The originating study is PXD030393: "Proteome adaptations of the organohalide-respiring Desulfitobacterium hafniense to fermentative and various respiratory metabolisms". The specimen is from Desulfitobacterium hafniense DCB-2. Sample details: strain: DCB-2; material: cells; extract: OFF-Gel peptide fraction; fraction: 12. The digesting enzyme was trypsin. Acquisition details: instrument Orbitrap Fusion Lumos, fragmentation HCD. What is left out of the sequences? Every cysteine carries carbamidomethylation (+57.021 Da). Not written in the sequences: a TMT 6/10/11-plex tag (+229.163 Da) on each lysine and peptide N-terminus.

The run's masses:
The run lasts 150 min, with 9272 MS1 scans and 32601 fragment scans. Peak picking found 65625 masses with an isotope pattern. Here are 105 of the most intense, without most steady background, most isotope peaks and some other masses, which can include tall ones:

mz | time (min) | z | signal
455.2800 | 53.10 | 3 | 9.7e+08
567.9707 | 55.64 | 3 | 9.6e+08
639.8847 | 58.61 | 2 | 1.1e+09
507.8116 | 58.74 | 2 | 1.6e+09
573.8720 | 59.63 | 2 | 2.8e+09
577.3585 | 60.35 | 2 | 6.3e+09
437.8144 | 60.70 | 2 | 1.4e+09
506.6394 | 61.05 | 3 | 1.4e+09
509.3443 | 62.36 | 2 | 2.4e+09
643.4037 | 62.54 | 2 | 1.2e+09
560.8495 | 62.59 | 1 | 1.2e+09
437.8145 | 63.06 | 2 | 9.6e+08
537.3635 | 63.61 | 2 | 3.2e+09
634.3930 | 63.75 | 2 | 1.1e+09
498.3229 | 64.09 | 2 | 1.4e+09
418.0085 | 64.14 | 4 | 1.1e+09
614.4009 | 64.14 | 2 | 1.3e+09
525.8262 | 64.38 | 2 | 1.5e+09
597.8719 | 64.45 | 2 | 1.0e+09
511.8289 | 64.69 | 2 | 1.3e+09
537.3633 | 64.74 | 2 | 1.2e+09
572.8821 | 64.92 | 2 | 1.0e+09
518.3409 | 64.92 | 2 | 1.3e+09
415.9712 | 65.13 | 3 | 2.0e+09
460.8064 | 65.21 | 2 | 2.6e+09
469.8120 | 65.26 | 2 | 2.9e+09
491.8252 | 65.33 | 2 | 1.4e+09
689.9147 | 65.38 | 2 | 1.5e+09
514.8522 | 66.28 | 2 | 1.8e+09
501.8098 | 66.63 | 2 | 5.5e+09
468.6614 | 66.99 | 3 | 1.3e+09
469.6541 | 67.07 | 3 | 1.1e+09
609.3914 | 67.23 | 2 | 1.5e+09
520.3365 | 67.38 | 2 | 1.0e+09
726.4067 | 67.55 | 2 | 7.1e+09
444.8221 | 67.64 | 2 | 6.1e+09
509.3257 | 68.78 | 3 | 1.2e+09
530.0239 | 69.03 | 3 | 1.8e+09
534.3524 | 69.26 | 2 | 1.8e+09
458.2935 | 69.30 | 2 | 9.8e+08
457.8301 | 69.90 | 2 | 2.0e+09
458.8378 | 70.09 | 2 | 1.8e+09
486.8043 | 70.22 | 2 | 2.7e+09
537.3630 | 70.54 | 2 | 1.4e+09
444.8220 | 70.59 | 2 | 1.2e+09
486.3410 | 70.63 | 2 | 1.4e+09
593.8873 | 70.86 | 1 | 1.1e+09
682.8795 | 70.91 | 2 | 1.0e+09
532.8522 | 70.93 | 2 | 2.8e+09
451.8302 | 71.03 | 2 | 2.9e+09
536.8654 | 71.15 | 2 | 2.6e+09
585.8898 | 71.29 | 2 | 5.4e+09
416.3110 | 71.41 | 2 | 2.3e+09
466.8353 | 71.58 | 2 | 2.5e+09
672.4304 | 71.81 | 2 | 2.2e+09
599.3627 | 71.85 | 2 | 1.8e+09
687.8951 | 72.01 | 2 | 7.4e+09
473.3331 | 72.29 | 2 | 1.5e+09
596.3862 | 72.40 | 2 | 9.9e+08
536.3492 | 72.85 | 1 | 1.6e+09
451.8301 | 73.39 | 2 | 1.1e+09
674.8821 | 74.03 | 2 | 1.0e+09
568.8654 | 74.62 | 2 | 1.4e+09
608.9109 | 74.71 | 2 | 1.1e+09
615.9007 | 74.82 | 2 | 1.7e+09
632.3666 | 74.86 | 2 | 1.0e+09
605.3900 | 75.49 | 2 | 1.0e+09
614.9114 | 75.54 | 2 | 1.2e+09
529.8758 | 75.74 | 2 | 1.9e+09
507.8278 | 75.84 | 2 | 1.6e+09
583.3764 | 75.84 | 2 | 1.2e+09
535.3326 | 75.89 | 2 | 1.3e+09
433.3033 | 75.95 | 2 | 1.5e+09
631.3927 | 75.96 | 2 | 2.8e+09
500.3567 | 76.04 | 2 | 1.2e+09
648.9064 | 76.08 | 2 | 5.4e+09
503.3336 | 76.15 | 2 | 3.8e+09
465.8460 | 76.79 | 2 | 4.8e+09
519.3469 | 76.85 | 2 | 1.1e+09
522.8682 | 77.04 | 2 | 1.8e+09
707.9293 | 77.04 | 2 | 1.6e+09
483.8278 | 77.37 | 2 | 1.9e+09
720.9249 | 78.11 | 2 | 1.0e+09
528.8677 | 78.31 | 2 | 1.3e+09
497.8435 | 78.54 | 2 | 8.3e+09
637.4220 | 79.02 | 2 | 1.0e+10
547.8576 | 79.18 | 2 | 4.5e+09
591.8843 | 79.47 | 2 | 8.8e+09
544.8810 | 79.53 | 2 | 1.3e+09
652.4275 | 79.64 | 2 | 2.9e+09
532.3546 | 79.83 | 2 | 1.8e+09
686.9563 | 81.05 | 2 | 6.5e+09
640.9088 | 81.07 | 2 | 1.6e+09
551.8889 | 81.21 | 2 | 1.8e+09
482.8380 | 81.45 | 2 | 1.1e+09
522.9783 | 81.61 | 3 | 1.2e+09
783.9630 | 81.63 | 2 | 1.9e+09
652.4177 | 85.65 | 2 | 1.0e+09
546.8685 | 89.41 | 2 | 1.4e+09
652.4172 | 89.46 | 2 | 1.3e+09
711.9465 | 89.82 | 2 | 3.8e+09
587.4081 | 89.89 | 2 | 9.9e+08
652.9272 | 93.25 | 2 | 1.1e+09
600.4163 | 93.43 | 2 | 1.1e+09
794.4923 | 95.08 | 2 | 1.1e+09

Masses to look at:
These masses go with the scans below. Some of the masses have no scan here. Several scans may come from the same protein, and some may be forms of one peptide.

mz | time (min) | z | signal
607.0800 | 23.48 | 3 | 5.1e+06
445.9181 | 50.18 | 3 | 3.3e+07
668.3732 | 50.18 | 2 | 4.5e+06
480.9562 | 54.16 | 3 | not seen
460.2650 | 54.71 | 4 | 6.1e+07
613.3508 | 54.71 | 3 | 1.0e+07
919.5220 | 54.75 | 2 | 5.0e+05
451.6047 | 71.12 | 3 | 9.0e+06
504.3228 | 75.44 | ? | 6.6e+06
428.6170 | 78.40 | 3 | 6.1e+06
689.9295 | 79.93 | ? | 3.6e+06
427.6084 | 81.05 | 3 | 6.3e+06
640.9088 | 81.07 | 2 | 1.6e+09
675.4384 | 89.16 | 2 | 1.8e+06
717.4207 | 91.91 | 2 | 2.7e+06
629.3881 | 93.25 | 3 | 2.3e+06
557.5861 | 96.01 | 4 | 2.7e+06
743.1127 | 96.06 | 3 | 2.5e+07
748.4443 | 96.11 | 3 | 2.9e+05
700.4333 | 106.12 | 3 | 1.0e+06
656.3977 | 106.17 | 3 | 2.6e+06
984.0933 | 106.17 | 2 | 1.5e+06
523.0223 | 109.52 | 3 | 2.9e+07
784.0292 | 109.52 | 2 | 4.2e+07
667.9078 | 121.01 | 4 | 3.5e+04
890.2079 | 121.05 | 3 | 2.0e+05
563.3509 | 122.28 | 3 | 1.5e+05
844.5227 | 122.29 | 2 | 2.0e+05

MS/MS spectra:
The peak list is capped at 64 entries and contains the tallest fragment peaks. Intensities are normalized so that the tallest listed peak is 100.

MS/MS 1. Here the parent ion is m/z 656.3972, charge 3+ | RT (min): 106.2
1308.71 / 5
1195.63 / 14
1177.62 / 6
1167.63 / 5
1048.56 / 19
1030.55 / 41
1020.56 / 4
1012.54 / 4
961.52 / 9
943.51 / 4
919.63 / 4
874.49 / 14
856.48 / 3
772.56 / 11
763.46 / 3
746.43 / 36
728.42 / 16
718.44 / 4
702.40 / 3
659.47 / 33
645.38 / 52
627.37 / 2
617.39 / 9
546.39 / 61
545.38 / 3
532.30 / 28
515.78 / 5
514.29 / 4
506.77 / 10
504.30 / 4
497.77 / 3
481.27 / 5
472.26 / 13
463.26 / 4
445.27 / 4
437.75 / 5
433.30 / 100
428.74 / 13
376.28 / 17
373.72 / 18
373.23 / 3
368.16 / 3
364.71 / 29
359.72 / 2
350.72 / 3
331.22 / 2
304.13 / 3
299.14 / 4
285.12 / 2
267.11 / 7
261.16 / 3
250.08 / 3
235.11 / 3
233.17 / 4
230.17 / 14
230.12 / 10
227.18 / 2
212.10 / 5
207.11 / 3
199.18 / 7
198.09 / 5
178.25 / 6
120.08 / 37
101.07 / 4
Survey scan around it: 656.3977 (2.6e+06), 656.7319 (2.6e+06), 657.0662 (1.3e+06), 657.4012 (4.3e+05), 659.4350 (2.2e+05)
Peak identities: 101.07 is Imm-Q, 120.08 is Imm-F, 199.18 is int LL-CO, 207.11 is int SF-CO, 212.10 is int TQ-H2O, 227.18 is int LL, 230.12 is int TQ, 230.17 is tag ion, 233.17 is int FL-CO, 235.11 is int SF, 261.16 is int FL, 331.22 is b1, 376.28 is y1, 433.30 is y2, 445.27 is b3, 504.30 is a4, 514.29 is b4-H2O, 532.30 is b4, 546.39 is y3, 617.39 is a5, 627.37 is b5-H2O, 645.38 is b5, 659.47 is y4, 718.44 is a6, 728.42 is b6-H2O, 746.43 is b6, 772.56 is y5, 856.48 is b7-H2O, 874.49 is b7, 919.63 is y6, 943.51 is b8-H2O, 961.52 is b8, 1020.56 is a9, 1030.55 is b9-H2O, 1048.56 is b9, 1167.63 is a10, 1177.62 is b10-H2O, 1195.63 is b10, 1308.71 is b11
Likeliest peptide: TGGSLTQSSFLLIGK - 0.99
Source protein: Orn/Lys/Arg decarboxylase major region (Dhaf_0181, B8FZG6)

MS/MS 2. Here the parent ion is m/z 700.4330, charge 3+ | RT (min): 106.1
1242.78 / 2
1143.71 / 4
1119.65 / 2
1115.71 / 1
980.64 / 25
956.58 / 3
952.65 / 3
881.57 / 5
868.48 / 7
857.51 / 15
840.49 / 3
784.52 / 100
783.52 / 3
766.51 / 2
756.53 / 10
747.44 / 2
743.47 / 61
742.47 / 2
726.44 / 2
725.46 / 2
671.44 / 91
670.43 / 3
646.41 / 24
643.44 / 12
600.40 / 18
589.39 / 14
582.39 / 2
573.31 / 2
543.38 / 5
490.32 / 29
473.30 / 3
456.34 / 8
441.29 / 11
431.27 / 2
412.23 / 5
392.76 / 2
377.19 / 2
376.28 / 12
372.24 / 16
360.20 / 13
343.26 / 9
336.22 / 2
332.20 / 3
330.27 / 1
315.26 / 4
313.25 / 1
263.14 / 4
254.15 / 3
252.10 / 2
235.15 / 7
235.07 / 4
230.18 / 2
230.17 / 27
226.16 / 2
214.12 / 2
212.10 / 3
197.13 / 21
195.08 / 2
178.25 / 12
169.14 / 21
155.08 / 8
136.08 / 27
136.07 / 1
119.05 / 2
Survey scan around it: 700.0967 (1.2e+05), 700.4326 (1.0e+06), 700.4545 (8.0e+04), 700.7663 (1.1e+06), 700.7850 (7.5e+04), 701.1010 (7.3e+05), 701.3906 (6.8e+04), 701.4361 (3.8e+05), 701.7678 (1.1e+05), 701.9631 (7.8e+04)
Peak identities: 136.08 is Imm-Y, 155.08 is int PG, 169.14 is int PV-CO, 197.13 is int PV, 212.10 is int NP, 214.12 is int VN, 230.17 is tag ion, 235.15 is int VY-CO, 254.15 is int PGV, 263.14 is int VY, 315.26 is a1, 343.26 is b1, 360.20 is int PVY, 372.24 is y5++, 376.28 is y1, 377.19 is int YVN, 456.34 is b2, 473.30 is y2-NH3, 490.32 is y2, 543.38 is b3, 573.31 is int PVYVN, 582.39 is b4-H2O, 589.39 is y3, 600.40 is b4, 643.44 is a5, 646.41 is y4, 671.44 is b5, 726.44 is y5-NH3, 743.47 is y5, 756.53 is a6, 766.51 is b6-H2O, 784.52 is b6, 840.49 is y6-NH3, 857.51 is y6, 881.57 is b7, 952.65 is a8, 956.58 is y7, 980.64 is b8, 1115.71 is a9, 1119.65 is y8, 1143.71 is b9, 1242.78 is b10
Likeliest peptide: IISGAIPVYVNPGVNK - 0.99
Source protein: Orn/Lys/Arg decarboxylase major region (Dhaf_0181, B8FZG6)

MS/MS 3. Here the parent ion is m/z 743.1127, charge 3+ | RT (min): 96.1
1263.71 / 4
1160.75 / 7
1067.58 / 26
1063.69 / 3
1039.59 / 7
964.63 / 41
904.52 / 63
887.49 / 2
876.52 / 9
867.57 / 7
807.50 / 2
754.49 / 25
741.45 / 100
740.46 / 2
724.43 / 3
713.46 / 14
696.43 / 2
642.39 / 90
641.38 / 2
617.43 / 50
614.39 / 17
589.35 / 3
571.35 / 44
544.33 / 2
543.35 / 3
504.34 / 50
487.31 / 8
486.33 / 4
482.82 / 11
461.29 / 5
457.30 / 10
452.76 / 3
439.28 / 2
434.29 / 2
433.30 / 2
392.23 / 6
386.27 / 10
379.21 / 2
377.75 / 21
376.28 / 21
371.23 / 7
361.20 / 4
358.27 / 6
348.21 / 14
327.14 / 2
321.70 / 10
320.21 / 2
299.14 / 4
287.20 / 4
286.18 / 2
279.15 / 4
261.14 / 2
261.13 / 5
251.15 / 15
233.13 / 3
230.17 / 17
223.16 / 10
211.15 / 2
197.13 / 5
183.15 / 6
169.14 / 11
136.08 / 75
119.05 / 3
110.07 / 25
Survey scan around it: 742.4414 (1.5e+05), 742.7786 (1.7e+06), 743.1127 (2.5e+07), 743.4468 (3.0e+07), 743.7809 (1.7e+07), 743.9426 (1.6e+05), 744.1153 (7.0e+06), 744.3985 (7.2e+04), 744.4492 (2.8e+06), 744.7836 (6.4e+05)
Peak identities: 110.07 is Imm-H, 136.08 is Imm-Y, 169.14 is int PV-CO, 183.15 is int PL-CO, 197.13 is int PV, 211.15 is int PL, 223.16 is int LH-CO, 230.17 is tag ion, 233.13 is int YP-CO, 251.15 is int LH, 261.13 is int YP, 287.20 is b1, 299.14 is int YY-CO, 327.14 is int YY, 348.21 is int PLH, 358.27 is a2, 376.28 is y1, 377.75 is y4++, 379.21 is int HLQ, 386.27 is b2, 434.29 is y5++, 457.30 is b3, 461.29 is int PLHL, 482.82 is y6++, 486.33 is y2-H2O, 487.31 is y2-NH3, 504.34 is y2, 543.35 is a4, 544.33 is int PVPLH, 571.35 is b4, 589.35 is int PLHLQ, 614.39 is a5, 617.43 is y3, 642.39 is b5, 713.46 is a6, 724.43 is b6-NH3, 741.45 is b6, 754.49 is y4, 867.57 is y5, 876.52 is a7, 887.49 is b7-NH3, 904.52 is b7, 964.63 is y6, 1039.59 is a8, 1063.69 is y7, 1067.58 is b8, 1160.75 is y8, 1263.71 is b10
Likeliest peptide: GVANAVYYPVPLHLQK - 0.99
Source protein: Glutamine--scyllo-inositol transaminase (Dhaf_4493, B8FWJ6)

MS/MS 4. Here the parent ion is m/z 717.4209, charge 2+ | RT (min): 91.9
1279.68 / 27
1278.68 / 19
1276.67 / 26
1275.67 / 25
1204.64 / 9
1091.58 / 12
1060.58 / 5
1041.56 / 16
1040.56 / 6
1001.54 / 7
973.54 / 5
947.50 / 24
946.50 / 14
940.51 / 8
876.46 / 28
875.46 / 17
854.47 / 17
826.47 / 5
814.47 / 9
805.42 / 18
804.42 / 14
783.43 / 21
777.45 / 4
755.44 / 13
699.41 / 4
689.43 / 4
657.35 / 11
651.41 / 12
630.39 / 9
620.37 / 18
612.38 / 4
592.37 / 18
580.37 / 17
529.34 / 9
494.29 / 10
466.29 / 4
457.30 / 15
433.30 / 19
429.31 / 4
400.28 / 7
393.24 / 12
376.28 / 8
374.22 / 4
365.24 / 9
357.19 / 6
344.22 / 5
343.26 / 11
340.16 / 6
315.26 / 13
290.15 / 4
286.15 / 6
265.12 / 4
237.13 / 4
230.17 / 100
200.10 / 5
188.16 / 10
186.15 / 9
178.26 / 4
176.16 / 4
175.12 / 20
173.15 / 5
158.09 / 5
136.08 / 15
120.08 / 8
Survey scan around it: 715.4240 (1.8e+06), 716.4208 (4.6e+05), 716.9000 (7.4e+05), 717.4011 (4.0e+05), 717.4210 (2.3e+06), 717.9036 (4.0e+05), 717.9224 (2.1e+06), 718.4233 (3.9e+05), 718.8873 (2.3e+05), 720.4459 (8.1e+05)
Peak identities: 120.08 is Imm-F, 136.08 is Imm-Y, 230.17 is tag ion, 315.26 is a1, 343.26 is b1, 376.28 is y1, 400.28 is b2, 429.31 is a3, 433.30 is y2, 457.30 is b3, 580.37 is y3, 592.37 is a4, 620.37 is b4, 651.41 is y4, 755.44 is a5, 783.43 is b5, 814.47 is y5, 826.47 is a6, 854.47 is b6, 973.54 is a7, 1001.54 is b7, 1040.56 is b8-H2O, 1091.58 is y8
Likeliest peptide: LGGYYAFGK - 0.99
Source protein: Orn/Lys/Arg decarboxylase major region (Dhaf_0181, B8FZG6)
Looks chimeric with: YTYFAAIAQR (2+, m/z 716.90): 175.12 is y1, 374.22 is y3, 494.29 is b2, 657.35 is b3, 804.42 is b4, 875.46 is b5, 946.50 is b6

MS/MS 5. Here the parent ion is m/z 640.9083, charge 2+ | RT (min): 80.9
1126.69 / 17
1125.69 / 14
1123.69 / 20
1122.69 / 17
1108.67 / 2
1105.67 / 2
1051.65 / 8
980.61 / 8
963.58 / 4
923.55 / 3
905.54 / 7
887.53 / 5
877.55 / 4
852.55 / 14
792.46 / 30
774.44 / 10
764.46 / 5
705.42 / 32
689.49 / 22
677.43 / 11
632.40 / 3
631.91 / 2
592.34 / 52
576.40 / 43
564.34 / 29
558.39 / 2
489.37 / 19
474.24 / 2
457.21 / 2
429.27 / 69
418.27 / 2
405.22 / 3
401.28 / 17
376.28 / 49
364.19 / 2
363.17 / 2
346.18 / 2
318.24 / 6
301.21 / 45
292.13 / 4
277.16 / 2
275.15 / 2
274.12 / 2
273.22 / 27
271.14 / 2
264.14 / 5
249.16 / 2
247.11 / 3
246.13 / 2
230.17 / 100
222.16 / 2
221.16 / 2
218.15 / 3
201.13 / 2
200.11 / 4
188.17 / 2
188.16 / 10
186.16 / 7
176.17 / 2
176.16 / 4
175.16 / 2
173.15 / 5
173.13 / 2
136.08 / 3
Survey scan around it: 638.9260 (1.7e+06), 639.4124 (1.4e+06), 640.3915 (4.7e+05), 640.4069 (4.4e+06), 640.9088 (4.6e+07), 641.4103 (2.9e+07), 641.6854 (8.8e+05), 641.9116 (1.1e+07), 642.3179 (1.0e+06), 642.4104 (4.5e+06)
Peak identities: 136.08 is Imm-Y, 173.13 is int LS-CO, 201.13 is int LS, 230.17 is tag ion, 249.16 is int YL-CO, 264.14 is int QY-CO, 273.22 is a1, 277.16 is int YL, 292.13 is int QY, 301.21 is b1, 346.18 is int YLS-H2O, 364.19 is int YLS, 376.28 is y1, 401.28 is a2, 405.22 is int QYL, 429.27 is b2, 489.37 is y2, 558.39 is y3-H2O, 564.34 is a3, 576.40 is y3, 592.34 is b3, 631.91 is parent-H2O++, 632.40 is parent-NH3++, 677.43 is a4, 689.49 is y4, 705.42 is b4, 764.46 is a5, 774.44 is b5-H2O, 792.46 is b5, 852.55 is y5, 877.55 is a6, 887.53 is b6-H2O, 905.54 is b6, 963.58 is y6-NH3, 980.61 is y6
Likeliest peptide: AQYLSIK - 0.99
Source protein: Glutamine--scyllo-inositol transaminase (Dhaf_4493, B8FWJ6)

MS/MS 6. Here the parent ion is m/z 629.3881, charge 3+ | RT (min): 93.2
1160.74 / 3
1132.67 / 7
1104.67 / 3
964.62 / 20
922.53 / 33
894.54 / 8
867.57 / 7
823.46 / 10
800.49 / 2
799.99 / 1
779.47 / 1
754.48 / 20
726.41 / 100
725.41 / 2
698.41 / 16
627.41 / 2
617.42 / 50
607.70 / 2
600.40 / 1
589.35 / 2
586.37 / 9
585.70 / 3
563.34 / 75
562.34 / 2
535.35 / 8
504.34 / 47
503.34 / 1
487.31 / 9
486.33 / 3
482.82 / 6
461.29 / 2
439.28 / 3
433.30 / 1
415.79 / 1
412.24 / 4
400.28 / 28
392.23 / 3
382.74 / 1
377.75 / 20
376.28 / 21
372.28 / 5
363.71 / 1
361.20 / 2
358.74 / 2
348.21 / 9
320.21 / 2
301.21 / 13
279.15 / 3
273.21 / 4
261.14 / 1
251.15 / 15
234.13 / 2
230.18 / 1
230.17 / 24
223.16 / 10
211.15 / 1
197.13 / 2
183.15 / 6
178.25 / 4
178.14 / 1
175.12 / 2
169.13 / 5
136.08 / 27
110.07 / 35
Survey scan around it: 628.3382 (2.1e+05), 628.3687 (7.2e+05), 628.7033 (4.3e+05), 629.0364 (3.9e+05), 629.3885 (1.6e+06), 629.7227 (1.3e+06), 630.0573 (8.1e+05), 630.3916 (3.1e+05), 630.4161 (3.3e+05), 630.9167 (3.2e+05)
Against scan 3, the neutral mass is about 341.17 Da lighter. Recurring here: that scan's y2, y3, y4, y4++, y5, y6, y6++ and y8. Shifted by that mass: that scan's b5 to 301.21 (b1 here), b6 to 400.28 (b2 here), b7 to 563.34 (b3 here), b8 to 726.41 (b4 here), b10 to 922.53 (b6 here).
Peak identities: 110.07 is Imm-H, 136.08 is Imm-Y, 169.13 is int PV-CO, 183.15 is int PL-CO, 197.13 is int PV, 211.15 is int PL, 223.16 is int LH-CO, 230.17 is tag ion, 251.15 is int LH, 273.21 is a1, 301.21 is b1, 348.21 is int PLH, 372.28 is a2, 376.28 is y1, 377.75 is y4++, 400.28 is b2, 461.29 is int PLHL, 482.82 is y6++, 486.33 is y2-H2O, 487.31 is y2-NH3, 504.34 is y2, 535.35 is a3, 563.34 is b3, 589.35 is int PLHLQ, 600.40 is y3-NH3, 617.42 is y3, 698.41 is a4, 726.41 is b4, 754.48 is y4, 823.46 is b5, 867.57 is y5, 894.54 is a6, 922.53 is b6, 964.62 is y6, 1104.67 is a8, 1132.67 is b8, 1160.74 is y8
Likeliest peptide: AVYYPVPLHLQK - 0.99
Source protein: Glutamine--scyllo-inositol transaminase (Dhaf_4493, B8FWJ6)

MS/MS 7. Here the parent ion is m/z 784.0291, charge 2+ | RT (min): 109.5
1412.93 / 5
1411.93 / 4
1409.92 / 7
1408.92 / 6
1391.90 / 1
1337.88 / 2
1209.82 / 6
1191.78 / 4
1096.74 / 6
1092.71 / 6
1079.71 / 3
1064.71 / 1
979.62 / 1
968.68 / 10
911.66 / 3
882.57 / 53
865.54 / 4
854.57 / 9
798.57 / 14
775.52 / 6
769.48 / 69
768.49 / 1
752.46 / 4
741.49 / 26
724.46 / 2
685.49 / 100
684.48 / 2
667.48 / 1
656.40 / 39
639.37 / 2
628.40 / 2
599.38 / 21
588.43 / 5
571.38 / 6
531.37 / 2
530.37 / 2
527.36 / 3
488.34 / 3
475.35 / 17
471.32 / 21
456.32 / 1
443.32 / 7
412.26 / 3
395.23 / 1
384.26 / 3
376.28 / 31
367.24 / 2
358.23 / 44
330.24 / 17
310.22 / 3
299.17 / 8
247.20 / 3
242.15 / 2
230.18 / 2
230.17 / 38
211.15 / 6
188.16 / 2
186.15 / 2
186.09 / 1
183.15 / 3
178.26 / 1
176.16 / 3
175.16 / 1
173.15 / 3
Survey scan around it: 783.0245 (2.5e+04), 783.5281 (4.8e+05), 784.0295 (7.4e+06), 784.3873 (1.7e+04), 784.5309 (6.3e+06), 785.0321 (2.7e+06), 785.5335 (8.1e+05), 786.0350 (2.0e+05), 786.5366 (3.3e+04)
Peak identities: 183.15 is int IP-CO, 186.09 is int QG, 211.15 is int IP, 230.17 is tag ion, 242.15 is int LQ, 299.17 is int LQG, 310.22 is int PLV, 330.24 is a1, 358.23 is b1, 376.28 is y1, 412.26 is int LQGL, 443.32 is a2, 471.32 is b2, 475.35 is y2, 571.38 is a3, 588.43 is y3, 599.38 is b3, 628.40 is a4, 639.37 is b4-NH3, 656.40 is b4, 667.48 is y4-H2O, 685.49 is y4, 741.49 is a5, 752.46 is b5-NH3, 769.48 is b5, 775.52 is parent-NH3++, 798.57 is y5, 854.57 is a6, 865.54 is b6-NH3, 882.57 is b6, 911.66 is y6, 968.68 is y7, 979.62 is b7, 1064.71 is a8, 1079.71 is y8-NH3, 1092.71 is b8, 1096.74 is y8, 1191.78 is b9, 1209.82 is y9
Likeliest peptide: QLQGLIPLVK - 0.99
Source protein: Stage 0 sporulation protein A homolog (Dhaf_3481, B8FQ38)

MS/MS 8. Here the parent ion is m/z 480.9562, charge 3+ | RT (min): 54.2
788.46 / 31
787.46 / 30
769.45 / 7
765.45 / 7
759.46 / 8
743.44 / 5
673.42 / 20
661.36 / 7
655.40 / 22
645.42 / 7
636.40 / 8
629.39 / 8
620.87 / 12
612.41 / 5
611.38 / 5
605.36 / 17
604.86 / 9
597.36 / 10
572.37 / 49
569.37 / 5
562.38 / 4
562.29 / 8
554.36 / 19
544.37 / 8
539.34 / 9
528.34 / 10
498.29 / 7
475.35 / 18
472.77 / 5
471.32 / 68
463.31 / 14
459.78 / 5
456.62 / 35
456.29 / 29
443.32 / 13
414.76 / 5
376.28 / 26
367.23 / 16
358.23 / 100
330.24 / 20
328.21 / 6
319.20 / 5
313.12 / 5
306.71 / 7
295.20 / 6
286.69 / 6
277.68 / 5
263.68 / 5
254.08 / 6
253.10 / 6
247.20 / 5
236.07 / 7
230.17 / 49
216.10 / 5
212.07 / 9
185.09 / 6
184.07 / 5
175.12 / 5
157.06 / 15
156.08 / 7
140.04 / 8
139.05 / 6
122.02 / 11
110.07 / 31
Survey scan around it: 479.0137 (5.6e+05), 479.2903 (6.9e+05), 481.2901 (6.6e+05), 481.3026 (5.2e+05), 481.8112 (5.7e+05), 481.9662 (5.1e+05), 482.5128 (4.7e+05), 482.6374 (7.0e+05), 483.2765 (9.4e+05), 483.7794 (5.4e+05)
Peak identities: 110.07 is Imm-H, 230.17 is tag ion, 306.71 is y3++, 330.24 is a1, 358.23 is b1, 376.28 is y1, 475.35 is y2, 498.29 is b3-CH4SO, 562.29 is b3, 597.36 is b4-CH4SO, 612.41 is y3, 661.36 is b4, 765.45 is b6-CH4SO
Likeliest peptide: QM(ox)GVPAHVK - 0.99
Source protein: Stage 0 sporulation protein A homolog (Dhaf_3481, B8FQ38)

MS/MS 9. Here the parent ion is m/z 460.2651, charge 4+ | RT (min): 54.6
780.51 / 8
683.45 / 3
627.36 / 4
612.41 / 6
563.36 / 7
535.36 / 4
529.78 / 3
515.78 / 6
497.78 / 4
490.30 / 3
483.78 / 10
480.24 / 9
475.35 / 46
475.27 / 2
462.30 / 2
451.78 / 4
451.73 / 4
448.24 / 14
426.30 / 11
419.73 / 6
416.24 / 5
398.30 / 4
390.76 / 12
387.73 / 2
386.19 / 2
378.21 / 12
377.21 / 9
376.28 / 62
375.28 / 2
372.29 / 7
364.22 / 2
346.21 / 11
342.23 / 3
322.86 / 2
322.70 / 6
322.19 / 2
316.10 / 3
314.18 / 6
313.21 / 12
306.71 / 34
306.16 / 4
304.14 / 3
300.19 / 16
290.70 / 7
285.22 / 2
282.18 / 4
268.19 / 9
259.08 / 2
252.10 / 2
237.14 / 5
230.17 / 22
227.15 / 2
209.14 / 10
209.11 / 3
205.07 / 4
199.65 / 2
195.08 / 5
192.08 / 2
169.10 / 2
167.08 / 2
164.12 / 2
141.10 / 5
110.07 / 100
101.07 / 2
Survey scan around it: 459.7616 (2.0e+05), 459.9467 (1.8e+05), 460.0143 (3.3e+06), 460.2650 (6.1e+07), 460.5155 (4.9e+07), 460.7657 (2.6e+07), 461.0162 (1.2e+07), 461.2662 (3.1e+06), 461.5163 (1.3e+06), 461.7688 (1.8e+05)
Relative to scan 8, the neutral mass is about 397.18 Da heavier. Shared peaks include scan 8's y1, y2, y3 and y3++.
Peak identities: 101.07 is Imm-Q, 110.07 is Imm-H, 141.10 is int PA-CO, 169.10 is int PA, 205.07 is int M(ox)G, 209.11 is int AH, 209.14 is int HV-CO, 230.17 is tag ion, 237.14 is int HV, 304.14 is int M(ox)GV, 306.16 is int PAH, 306.71 is y3++, 314.18 is b3++, 342.23 is y4++, 376.28 is y1, 377.21 is b1, 378.21 is b4++, 390.76 is y5++, 426.30 is b2-CH4SO, 451.73 is b5++, 462.30 is a2, 475.35 is y2, 480.24 is b6++, 490.30 is b2, 529.78 is b7++, 563.36 is b3-CH4SO, 612.41 is y3, 627.36 is b3, 683.45 is y4, 780.51 is y5
Likeliest peptide: M(ox)IHQM(ox)GVPAHVK - 0.99
Source protein: Stage 0 sporulation protein A homolog (Dhaf_3481, B8FQ38)

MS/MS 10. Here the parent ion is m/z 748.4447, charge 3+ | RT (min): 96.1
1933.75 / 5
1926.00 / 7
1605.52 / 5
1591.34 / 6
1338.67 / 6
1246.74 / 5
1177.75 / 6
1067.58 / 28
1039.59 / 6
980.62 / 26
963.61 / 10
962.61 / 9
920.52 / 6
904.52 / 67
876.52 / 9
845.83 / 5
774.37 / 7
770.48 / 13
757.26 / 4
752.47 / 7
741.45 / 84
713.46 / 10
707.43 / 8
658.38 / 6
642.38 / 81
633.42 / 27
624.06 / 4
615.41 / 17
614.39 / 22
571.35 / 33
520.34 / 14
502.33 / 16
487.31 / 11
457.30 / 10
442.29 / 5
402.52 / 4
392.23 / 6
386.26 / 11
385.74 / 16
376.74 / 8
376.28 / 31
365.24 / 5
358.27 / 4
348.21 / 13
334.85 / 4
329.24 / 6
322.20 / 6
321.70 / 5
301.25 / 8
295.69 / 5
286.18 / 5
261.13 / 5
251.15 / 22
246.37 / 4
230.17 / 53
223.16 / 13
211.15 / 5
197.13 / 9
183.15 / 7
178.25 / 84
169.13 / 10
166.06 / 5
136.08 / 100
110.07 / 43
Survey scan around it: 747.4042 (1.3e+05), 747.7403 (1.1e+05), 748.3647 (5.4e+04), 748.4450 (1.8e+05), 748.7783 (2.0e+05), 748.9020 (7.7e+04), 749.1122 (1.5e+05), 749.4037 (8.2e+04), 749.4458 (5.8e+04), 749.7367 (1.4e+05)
Peak identities: nothing assigned
Likeliest peptide: unknown

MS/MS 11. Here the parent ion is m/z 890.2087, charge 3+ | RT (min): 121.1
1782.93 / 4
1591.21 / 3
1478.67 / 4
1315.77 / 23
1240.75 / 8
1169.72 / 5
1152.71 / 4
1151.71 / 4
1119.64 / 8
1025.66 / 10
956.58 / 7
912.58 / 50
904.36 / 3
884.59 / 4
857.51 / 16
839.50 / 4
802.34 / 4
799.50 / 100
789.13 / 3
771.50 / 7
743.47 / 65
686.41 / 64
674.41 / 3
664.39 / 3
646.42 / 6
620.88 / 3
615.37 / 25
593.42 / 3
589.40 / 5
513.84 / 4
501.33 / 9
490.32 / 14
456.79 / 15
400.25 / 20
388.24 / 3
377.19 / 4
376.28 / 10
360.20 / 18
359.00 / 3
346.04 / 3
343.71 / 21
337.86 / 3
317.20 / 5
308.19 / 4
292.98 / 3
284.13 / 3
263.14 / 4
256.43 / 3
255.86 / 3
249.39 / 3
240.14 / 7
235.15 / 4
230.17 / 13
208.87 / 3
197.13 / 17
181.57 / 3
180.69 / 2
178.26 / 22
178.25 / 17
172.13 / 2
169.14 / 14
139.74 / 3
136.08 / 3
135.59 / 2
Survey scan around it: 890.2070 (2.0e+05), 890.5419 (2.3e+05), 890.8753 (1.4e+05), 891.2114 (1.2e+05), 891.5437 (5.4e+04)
Compared with scan 2, the neutral mass is about 569.33 Da heavier. The peaks in common include that scan's y1, y2, y3, y4, y5, y6, y7 and y8. Moved by the same mass: scan 2's b1 to 912.58 (b7 here), b2 to 1025.66 (b8 here), b4 to 1169.72 (b10 here), b5 to 1240.75 (b11 here).
Peak identities: 136.08 is Imm-Y, 169.14 is int PV-CO, 197.13 is int PV, 230.17 is tag ion, 235.15 is int VY-CO, 263.14 is int VY, 317.20 is b1, 360.20 is int PVY, 376.28 is y1, 377.19 is int YVN, 388.24 is b2, 490.32 is y2, 501.33 is b3, 589.40 is y3, 615.37 is b4, 646.42 is y4, 686.41 is b5, 743.47 is y5, 771.50 is a6, 799.50 is b6, 857.51 is y6, 884.59 is a7, 912.58 is b7, 956.58 is y7, 1025.66 is b8, 1119.64 is y8, 1151.71 is b10-H2O, 1152.71 is b10-H2O M+1, 1169.72 is b10, 1240.75 is b11, 1315.77 is y10
Likeliest peptide: SAINALIISGAIPVYVNPGVNK - 0.99
Source protein: Orn/Lys/Arg decarboxylase major region (Dhaf_0181, B8FZG6)

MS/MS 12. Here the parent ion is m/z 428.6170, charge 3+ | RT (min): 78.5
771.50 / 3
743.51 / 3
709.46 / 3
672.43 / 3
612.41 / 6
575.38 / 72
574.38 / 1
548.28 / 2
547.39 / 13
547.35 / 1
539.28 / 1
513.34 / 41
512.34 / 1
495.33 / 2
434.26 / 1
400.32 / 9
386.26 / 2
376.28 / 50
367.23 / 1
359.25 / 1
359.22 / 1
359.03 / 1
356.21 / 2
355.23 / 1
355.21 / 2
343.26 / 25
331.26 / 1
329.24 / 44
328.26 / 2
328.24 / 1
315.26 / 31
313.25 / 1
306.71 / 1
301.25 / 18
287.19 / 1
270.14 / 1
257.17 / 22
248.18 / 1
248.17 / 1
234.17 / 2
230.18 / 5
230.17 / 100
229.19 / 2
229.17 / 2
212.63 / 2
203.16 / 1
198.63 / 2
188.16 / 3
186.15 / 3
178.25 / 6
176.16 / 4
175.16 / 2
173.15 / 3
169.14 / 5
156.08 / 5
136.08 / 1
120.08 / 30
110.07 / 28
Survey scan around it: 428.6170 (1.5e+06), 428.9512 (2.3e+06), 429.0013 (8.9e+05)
Peak identities: nothing assigned
Likeliest peptide: unassigned

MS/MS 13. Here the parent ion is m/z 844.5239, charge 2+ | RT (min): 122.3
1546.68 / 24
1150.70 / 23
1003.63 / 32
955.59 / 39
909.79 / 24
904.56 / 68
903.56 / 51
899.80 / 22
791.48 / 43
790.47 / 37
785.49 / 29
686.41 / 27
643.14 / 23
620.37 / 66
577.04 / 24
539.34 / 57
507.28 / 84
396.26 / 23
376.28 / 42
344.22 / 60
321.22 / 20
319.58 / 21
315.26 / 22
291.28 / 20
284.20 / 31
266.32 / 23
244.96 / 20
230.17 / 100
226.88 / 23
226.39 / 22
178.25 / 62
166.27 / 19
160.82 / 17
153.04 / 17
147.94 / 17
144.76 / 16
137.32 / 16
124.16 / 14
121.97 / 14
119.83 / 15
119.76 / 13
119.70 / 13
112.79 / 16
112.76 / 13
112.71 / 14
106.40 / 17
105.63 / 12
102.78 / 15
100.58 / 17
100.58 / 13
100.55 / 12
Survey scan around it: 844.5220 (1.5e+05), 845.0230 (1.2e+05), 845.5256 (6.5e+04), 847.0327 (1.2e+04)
Peak identities: 230.17 is tag ion, 284.20 is int LLG, 344.22 is b1, 376.28 is y1, 507.28 is b2, 539.34 is y2, 620.37 is b3, 686.41 is y3, 785.49 is y4, 790.47 is b5, 903.56 is b6, 955.59 is y6
Likeliest peptide: NYLLGLVFYK - 0.99
Source protein: site-specific DNA-methyltransferase (adenine-specific) (Dhaf_3954, B8FSH9)

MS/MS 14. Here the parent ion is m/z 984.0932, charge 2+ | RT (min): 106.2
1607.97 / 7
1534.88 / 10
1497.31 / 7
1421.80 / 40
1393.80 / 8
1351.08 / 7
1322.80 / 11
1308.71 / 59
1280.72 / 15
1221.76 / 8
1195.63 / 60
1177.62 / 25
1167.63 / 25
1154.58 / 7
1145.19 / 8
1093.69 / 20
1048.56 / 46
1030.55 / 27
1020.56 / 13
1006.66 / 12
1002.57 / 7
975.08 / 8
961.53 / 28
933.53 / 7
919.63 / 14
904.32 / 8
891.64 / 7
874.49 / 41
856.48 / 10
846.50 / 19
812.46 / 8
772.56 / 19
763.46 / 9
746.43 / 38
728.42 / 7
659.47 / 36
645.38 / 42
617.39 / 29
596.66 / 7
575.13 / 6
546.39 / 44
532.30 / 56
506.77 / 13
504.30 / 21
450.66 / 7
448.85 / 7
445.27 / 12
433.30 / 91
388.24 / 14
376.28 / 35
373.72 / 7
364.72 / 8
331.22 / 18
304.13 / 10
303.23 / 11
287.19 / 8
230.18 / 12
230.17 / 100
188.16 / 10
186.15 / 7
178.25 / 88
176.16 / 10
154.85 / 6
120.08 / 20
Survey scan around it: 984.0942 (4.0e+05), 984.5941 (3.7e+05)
Same neutral mass as scan 1, at another charge and at about the same time. Shared peaks include that scan's b10, b11, y1, y2, y3, y4, y5 and y6.
Peak identities: 120.08 is Imm-F, 230.17 is tag ion, 303.23 is a1, 331.22 is b1, 376.28 is y1, 388.24 is b2, 433.30 is y2, 445.27 is b3, 504.30 is a4, 532.30 is b4, 546.39 is y3, 617.39 is a5, 645.38 is b5, 659.47 is y4, 728.42 is b6-H2O, 746.43 is b6, 772.56 is y5, 846.50 is a7, 856.48 is b7-H2O, 874.49 is b7, 919.63 is y6, 933.53 is a8, 961.53 is b8, 975.08 is parent-H2O++, 1006.66 is y7, 1020.56 is a9, 1030.55 is b9-H2O, 1048.56 is b9, 1093.69 is y8, 1167.63 is a10, 1177.62 is b10-H2O, 1195.63 is b10, 1221.76 is y9, 1280.72 is a11, 1308.71 is b11, 1322.80 is y10, 1393.80 is a12, 1421.80 is b12, 1534.88 is b13
Likeliest peptide: TGGSLTQSSFLLIGK - 0.99
Source protein: Orn/Lys/Arg decarboxylase major region (Dhaf_0181, B8FZG6)

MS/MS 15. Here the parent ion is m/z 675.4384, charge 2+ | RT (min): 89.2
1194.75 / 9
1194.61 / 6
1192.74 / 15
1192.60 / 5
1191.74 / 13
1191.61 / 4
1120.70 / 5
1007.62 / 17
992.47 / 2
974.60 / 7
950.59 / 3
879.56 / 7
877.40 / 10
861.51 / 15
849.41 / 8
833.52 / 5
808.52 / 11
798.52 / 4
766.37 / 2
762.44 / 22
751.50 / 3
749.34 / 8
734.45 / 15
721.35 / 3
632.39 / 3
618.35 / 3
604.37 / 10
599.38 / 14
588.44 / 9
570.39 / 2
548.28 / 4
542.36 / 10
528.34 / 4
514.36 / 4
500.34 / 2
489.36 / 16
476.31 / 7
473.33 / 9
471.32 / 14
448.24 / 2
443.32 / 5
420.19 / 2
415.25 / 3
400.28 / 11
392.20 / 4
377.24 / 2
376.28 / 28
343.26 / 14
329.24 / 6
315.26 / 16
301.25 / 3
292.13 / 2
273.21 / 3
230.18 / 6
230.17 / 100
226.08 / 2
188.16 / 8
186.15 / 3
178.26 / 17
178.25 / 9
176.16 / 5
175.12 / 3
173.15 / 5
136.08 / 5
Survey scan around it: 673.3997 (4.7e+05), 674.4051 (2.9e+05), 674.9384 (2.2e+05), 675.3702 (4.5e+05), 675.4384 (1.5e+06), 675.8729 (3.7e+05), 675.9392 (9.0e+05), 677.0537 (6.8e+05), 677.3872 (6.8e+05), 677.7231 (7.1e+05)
Peak identities: 136.08 is Imm-Y, 230.17 is tag ion, 292.13 is int AGY, 315.26 is a1, 343.26 is b1, 376.28 is y1, 400.28 is b2, 443.32 is a3, 471.32 is b3, 489.36 is y2, 514.36 is a4, 542.36 is b4, 588.44 is y3, 599.38 is b5, 734.45 is a6, 751.50 is y4, 762.44 is b6, 808.52 is y5, 833.52 is a7, 861.51 is b7, 879.56 is y6, 950.59 is y7, 974.60 is b8, 1007.62 is y8
Likeliest peptide: IGAAGYVLK - 0.99
Source protein: Stage 0 sporulation protein A homolog (Dhaf_1205, B8G148)

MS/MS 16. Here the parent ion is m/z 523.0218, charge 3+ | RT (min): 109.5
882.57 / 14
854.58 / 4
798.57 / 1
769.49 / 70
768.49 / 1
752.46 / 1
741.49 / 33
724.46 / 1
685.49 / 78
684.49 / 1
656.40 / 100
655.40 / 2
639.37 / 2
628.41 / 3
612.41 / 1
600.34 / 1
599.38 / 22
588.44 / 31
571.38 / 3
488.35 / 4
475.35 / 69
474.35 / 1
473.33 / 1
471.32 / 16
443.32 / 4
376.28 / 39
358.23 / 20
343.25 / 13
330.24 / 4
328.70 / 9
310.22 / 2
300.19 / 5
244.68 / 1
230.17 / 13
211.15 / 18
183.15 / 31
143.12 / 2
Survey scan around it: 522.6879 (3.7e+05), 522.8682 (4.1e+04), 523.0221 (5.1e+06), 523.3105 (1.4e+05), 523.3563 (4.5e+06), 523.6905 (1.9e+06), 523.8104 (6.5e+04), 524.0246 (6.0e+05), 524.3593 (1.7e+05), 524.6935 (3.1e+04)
The same neutral mass as scan 7, in a different charge state and at about the same time. Recurring here: that scan's b4, b5, b6, y1, y2, y3, y4 and y5.
Peak identities: 183.15 is int IP-CO, 211.15 is int IP, 230.17 is tag ion, 310.22 is int PLV, 330.24 is a1, 343.25 is y4++, 358.23 is b1, 376.28 is y1, 443.32 is a2, 471.32 is b2, 475.35 is y2, 571.38 is a3, 588.44 is y3, 599.38 is b3, 628.41 is a4, 639.37 is b4-NH3, 656.40 is b4, 685.49 is y4, 741.49 is a5, 752.46 is b5-NH3, 769.49 is b5, 798.57 is y5, 854.58 is a6, 882.57 is b6
Likeliest peptide: QLQGLIPLVK - 0.99
Source protein: Stage 0 sporulation protein A homolog (Dhaf_3481, B8FQ38)

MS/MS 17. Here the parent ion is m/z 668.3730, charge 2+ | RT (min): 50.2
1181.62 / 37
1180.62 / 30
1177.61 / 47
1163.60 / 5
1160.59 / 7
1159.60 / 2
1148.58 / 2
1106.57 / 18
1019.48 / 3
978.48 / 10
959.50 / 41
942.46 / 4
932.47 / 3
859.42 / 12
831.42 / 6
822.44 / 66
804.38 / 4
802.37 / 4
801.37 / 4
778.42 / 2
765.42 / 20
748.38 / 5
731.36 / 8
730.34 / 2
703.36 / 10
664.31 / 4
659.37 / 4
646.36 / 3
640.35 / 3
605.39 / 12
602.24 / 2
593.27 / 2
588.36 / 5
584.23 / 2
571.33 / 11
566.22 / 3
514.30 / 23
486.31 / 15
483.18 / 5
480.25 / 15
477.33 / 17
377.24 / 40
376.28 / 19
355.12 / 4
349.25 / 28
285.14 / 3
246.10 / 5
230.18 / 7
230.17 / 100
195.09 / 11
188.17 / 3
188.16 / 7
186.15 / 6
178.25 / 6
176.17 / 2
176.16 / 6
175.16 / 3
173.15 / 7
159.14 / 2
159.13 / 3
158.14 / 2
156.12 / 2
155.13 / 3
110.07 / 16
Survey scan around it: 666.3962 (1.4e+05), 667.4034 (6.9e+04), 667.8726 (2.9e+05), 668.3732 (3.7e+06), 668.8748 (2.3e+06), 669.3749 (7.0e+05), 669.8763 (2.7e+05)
Peak identities: 110.07 is Imm-H, 195.09 is int HG, 230.17 is tag ion, 349.25 is a1, 355.12 is int HGC, 376.28 is y1, 377.24 is b1, 477.33 is y2, 480.25 is y6++, 483.18 is int HGCQ, 486.31 is a2, 514.30 is b2, 571.33 is b3, 588.36 is y3-NH3, 605.39 is y3, 659.37 is parent-H2O++, 703.36 is a4, 731.36 is b4, 765.42 is y4, 822.44 is y5, 831.42 is a5, 859.42 is b5, 942.46 is b6-H2O, 959.50 is y6
Likeliest peptide: FHGCQTK - 0.99
Source protein: Glutamine--scyllo-inositol transaminase (Dhaf_4493, B8FWJ6)

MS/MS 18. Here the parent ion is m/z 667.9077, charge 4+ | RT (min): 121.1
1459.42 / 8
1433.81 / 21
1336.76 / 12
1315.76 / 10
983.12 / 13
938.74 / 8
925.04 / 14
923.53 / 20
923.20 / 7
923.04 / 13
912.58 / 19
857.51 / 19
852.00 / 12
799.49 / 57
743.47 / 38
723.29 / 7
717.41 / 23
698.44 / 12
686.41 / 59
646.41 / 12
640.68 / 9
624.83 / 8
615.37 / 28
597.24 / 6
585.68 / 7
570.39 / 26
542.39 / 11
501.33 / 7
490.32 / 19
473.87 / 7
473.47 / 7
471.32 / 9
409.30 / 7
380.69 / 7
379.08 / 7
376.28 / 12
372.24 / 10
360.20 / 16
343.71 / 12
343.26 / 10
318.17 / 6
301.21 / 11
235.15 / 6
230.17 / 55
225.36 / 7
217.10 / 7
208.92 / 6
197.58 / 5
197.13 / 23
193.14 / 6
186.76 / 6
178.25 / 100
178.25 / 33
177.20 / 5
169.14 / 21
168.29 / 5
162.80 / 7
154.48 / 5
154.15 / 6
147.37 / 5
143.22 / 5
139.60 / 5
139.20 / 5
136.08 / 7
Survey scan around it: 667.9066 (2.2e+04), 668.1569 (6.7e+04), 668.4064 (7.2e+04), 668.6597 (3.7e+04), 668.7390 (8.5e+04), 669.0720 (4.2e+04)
The same neutral mass as scan 11, at another charge and at about the same time. Recurring here: that scan's b6, b7, y1, y2, y4, y5, y6 and y10.
Peak identities: 136.08 is Imm-Y, 230.17 is tag ion, 360.20 is int PVY, 372.24 is y5++, 376.28 is y1, 490.32 is y2, 501.33 is b3, 615.37 is b4, 646.41 is y4, 686.41 is b5, 743.47 is y5, 799.49 is b6, 857.51 is y6, 912.58 is b7, 1315.76 is y10
Likeliest peptide: SAINALIISGAIPVYVNPGVNK - 0.99
Source protein: Orn/Lys/Arg decarboxylase major region (Dhaf_0181, B8FZG6)

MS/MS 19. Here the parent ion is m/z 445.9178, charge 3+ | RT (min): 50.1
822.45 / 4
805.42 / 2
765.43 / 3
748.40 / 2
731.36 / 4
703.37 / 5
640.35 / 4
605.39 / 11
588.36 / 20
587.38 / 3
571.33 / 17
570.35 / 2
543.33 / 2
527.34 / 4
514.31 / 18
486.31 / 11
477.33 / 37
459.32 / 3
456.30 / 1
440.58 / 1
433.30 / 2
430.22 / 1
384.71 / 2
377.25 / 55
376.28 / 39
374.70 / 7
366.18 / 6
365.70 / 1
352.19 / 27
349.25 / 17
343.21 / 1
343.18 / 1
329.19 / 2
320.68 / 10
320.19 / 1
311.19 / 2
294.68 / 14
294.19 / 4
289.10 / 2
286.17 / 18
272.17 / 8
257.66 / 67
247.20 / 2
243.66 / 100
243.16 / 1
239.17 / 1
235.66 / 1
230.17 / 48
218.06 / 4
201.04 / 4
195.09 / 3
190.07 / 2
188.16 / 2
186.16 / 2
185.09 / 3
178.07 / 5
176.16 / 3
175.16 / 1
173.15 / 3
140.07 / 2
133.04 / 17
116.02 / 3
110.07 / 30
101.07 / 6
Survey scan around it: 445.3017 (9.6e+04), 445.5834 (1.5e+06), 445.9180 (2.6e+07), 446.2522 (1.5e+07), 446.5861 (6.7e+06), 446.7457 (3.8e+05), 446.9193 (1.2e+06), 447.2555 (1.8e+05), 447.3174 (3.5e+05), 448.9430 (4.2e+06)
Same neutral mass as scan 17, at another charge and at about the same time. The peaks in common include that scan's b2, b3, b4, y1, y2, y3, y4 and y5.
Peak identities: 101.07 is Imm-Q, 110.07 is Imm-H, 133.04 is Imm-C(cam), 190.07 is int GC-CO, 195.09 is int HG, 218.06 is int GC, 230.17 is tag ion, 239.17 is y2++, 257.66 is b2++, 286.17 is b3++, 289.10 is int CQ, 294.19 is y3-H2O++, 349.25 is a1, 366.18 is b4++, 374.70 is y4-NH3++, 376.28 is y1, 377.25 is b1, 430.22 is b5++, 459.32 is y2-H2O, 477.33 is y2, 486.31 is a2, 514.31 is b2, 543.33 is a3, 571.33 is b3, 587.38 is y3-H2O, 588.36 is y3-NH3, 605.39 is y3, 703.37 is a4, 731.36 is b4, 748.40 is y4-NH3, 765.43 is y4, 805.42 is y5-NH3, 822.45 is y5
Likeliest peptide: FHGCQTK - 0.99
Source protein: Glutamine--scyllo-inositol transaminase (Dhaf_4493, B8FWJ6)

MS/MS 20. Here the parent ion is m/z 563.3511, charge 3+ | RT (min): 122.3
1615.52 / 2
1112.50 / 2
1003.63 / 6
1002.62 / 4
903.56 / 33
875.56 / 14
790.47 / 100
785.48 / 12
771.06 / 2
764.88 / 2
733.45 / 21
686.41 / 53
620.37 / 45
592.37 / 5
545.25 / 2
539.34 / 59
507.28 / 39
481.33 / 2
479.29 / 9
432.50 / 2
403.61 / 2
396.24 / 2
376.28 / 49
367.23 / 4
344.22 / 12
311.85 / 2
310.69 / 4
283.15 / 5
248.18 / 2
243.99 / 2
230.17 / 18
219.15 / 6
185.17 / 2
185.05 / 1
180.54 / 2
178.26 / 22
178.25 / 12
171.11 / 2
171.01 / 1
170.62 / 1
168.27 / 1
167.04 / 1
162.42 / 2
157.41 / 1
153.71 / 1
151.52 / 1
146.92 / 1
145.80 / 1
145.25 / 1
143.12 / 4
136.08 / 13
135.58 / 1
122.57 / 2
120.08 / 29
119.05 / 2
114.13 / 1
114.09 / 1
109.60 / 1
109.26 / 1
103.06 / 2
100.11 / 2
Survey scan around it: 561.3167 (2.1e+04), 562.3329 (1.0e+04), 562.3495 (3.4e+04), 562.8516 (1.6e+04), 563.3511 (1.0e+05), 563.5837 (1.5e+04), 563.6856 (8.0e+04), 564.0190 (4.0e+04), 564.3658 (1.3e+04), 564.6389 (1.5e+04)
The same neutral mass as scan 13, in a different charge state and at about the same time. Shared peaks include that scan's b2, b3, b5, b6, y1, y2, y3 and y4.
Peak identities: 120.08 is Imm-F, 136.08 is Imm-Y, 143.12 is int LG-CO, 171.11 is int LG, 230.17 is tag ion, 344.22 is b1, 376.28 is y1, 479.29 is a2, 507.28 is b2, 539.34 is y2, 592.37 is a3, 620.37 is b3, 686.41 is y3, 733.45 is b4, 785.48 is y4, 790.47 is b5, 875.56 is a6, 903.56 is b6, 1002.62 is b7
Likeliest peptide: NYLLGLVFYK - 0.99
Source protein: site-specific DNA-methyltransferase (adenine-specific) (Dhaf_3954, B8FSH9)

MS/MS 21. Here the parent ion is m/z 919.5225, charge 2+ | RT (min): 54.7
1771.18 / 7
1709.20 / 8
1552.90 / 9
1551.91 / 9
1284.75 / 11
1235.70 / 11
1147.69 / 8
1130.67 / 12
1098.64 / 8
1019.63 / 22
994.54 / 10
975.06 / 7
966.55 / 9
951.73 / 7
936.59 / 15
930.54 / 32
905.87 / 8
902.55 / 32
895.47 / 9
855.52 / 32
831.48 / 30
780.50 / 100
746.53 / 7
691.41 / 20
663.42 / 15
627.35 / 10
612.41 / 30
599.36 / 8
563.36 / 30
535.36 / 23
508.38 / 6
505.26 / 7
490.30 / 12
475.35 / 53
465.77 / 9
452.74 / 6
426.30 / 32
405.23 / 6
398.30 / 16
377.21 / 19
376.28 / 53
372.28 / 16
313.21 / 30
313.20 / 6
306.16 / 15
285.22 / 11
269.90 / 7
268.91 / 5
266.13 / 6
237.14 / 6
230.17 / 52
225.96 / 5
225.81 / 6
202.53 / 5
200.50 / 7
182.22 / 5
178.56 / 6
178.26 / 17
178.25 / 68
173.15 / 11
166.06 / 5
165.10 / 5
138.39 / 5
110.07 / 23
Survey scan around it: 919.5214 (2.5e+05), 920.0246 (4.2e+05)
The same neutral mass as scan 9, at another charge and at about the same time. Recurring here: scan 9's b1, b2, b3, y1, y2, y3 and y5.
Peak identities: 110.07 is Imm-H, 230.17 is tag ion, 306.16 is int PAH, 376.28 is y1, 377.21 is b1, 405.23 is int VPAH, 426.30 is b2-CH4SO, 475.35 is y2, 490.30 is b2, 563.36 is b3-CH4SO, 599.36 is a3, 612.41 is y3, 627.35 is b3, 691.41 is b4-CH4SO, 780.50 is y5, 895.47 is b6-CH4SO, 936.59 is y7, 994.54 is b7-CH4SO, 1019.63 is y8-CH4SO, 1147.69 is y9-CH4SO, 1284.75 is y10-CH4SO
Likeliest peptide: M(ox)IHQM(ox)GVPAHVK - 0.99
Source protein: Stage 0 sporulation protein A homolog (Dhaf_3481, B8FQ38)

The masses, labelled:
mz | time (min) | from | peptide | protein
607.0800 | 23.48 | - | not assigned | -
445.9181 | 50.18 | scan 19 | FHGCQTK | Glutamine--scyllo-inositol transaminase (B8FWJ6)
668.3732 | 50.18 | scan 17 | FHGCQTK | Glutamine--scyllo-inositol transaminase (B8FWJ6)
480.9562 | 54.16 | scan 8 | QM(ox)GVPAHVK | Stage 0 sporulation protein A homolog (B8FQ38)
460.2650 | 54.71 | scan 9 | M(ox)IHQM(ox)GVPAHVK | Stage 0 sporulation protein A homolog (B8FQ38)
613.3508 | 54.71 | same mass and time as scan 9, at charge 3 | M(ox)IHQM(ox)GVPAHVK | Stage 0 sporulation protein A homolog (B8FQ38)
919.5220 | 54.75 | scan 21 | M(ox)IHQM(ox)GVPAHVK | Stage 0 sporulation protein A homolog (B8FQ38)
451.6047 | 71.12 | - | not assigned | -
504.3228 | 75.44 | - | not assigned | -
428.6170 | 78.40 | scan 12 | not assigned | -
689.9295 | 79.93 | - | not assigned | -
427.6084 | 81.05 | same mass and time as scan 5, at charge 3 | AQYLSIK | Glutamine--scyllo-inositol transaminase (B8FWJ6)
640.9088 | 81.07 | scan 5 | AQYLSIK | Glutamine--scyllo-inositol transaminase (B8FWJ6)
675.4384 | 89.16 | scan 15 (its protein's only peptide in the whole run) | IGAAGYVLK | Stage 0 sporulation protein A homolog (B8G148) (rests on one peptide)
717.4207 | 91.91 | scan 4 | LGGYYAFGK | Orn/Lys/Arg decarboxylase major region (B8FZG6)
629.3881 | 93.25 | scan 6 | AVYYPVPLHLQK | Glutamine--scyllo-inositol transaminase (B8FWJ6)
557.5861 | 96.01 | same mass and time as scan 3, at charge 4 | GVANAVYYPVPLHLQK | Glutamine--scyllo-inositol transaminase (B8FWJ6)
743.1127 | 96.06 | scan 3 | GVANAVYYPVPLHLQK | Glutamine--scyllo-inositol transaminase (B8FWJ6)
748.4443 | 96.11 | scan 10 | not assigned | -
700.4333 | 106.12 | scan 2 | IISGAIPVYVNPGVNK | Orn/Lys/Arg decarboxylase major region (B8FZG6)
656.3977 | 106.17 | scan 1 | TGGSLTQSSFLLIGK | Orn/Lys/Arg decarboxylase major region (B8FZG6)
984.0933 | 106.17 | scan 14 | TGGSLTQSSFLLIGK | Orn/Lys/Arg decarboxylase major region (B8FZG6)
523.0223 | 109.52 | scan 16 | QLQGLIPLVK | Stage 0 sporulation protein A homolog (B8FQ38)
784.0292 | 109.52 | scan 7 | QLQGLIPLVK | Stage 0 sporulation protein A homolog (B8FQ38)
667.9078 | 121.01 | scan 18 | SAINALIISGAIPVYVNPGVNK | Orn/Lys/Arg decarboxylase major region (B8FZG6)
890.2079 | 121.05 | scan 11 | SAINALIISGAIPVYVNPGVNK | Orn/Lys/Arg decarboxylase major region (B8FZG6)
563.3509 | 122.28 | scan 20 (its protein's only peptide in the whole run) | NYLLGLVFYK | site-specific DNA-methyltransferase (adenine-specific) (B8FSH9) (rests on one peptide)
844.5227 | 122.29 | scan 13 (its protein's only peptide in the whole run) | NYLLGLVFYK | site-specific DNA-methyltransferase (adenine-specific) (B8FSH9) (rests on one peptide)

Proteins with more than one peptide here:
- Scans 1, 2, 4, 11, 14 and 18: 4 peptides of Orn/Lys/Arg decarboxylase major region (Dhaf_0181, B8FZG6). These scans cover residues 119-140, 229-243 and 302-310 of its 483 residues.
- Scans 3, 5, 6, 17 and 19: 4 peptides of Glutamine--scyllo-inositol transaminase (Dhaf_4493, B8FWJ6). These scans cover residues 10-16, 213-219 and 307-322 of its 370 residues.
- Scans 7, 8, 9, 16 and 21: 3 peptides of Stage 0 sporulation protein A homolog (Dhaf_3481, B8FQ38). These scans cover residues 120-129 and 166-177 of its 272 residues.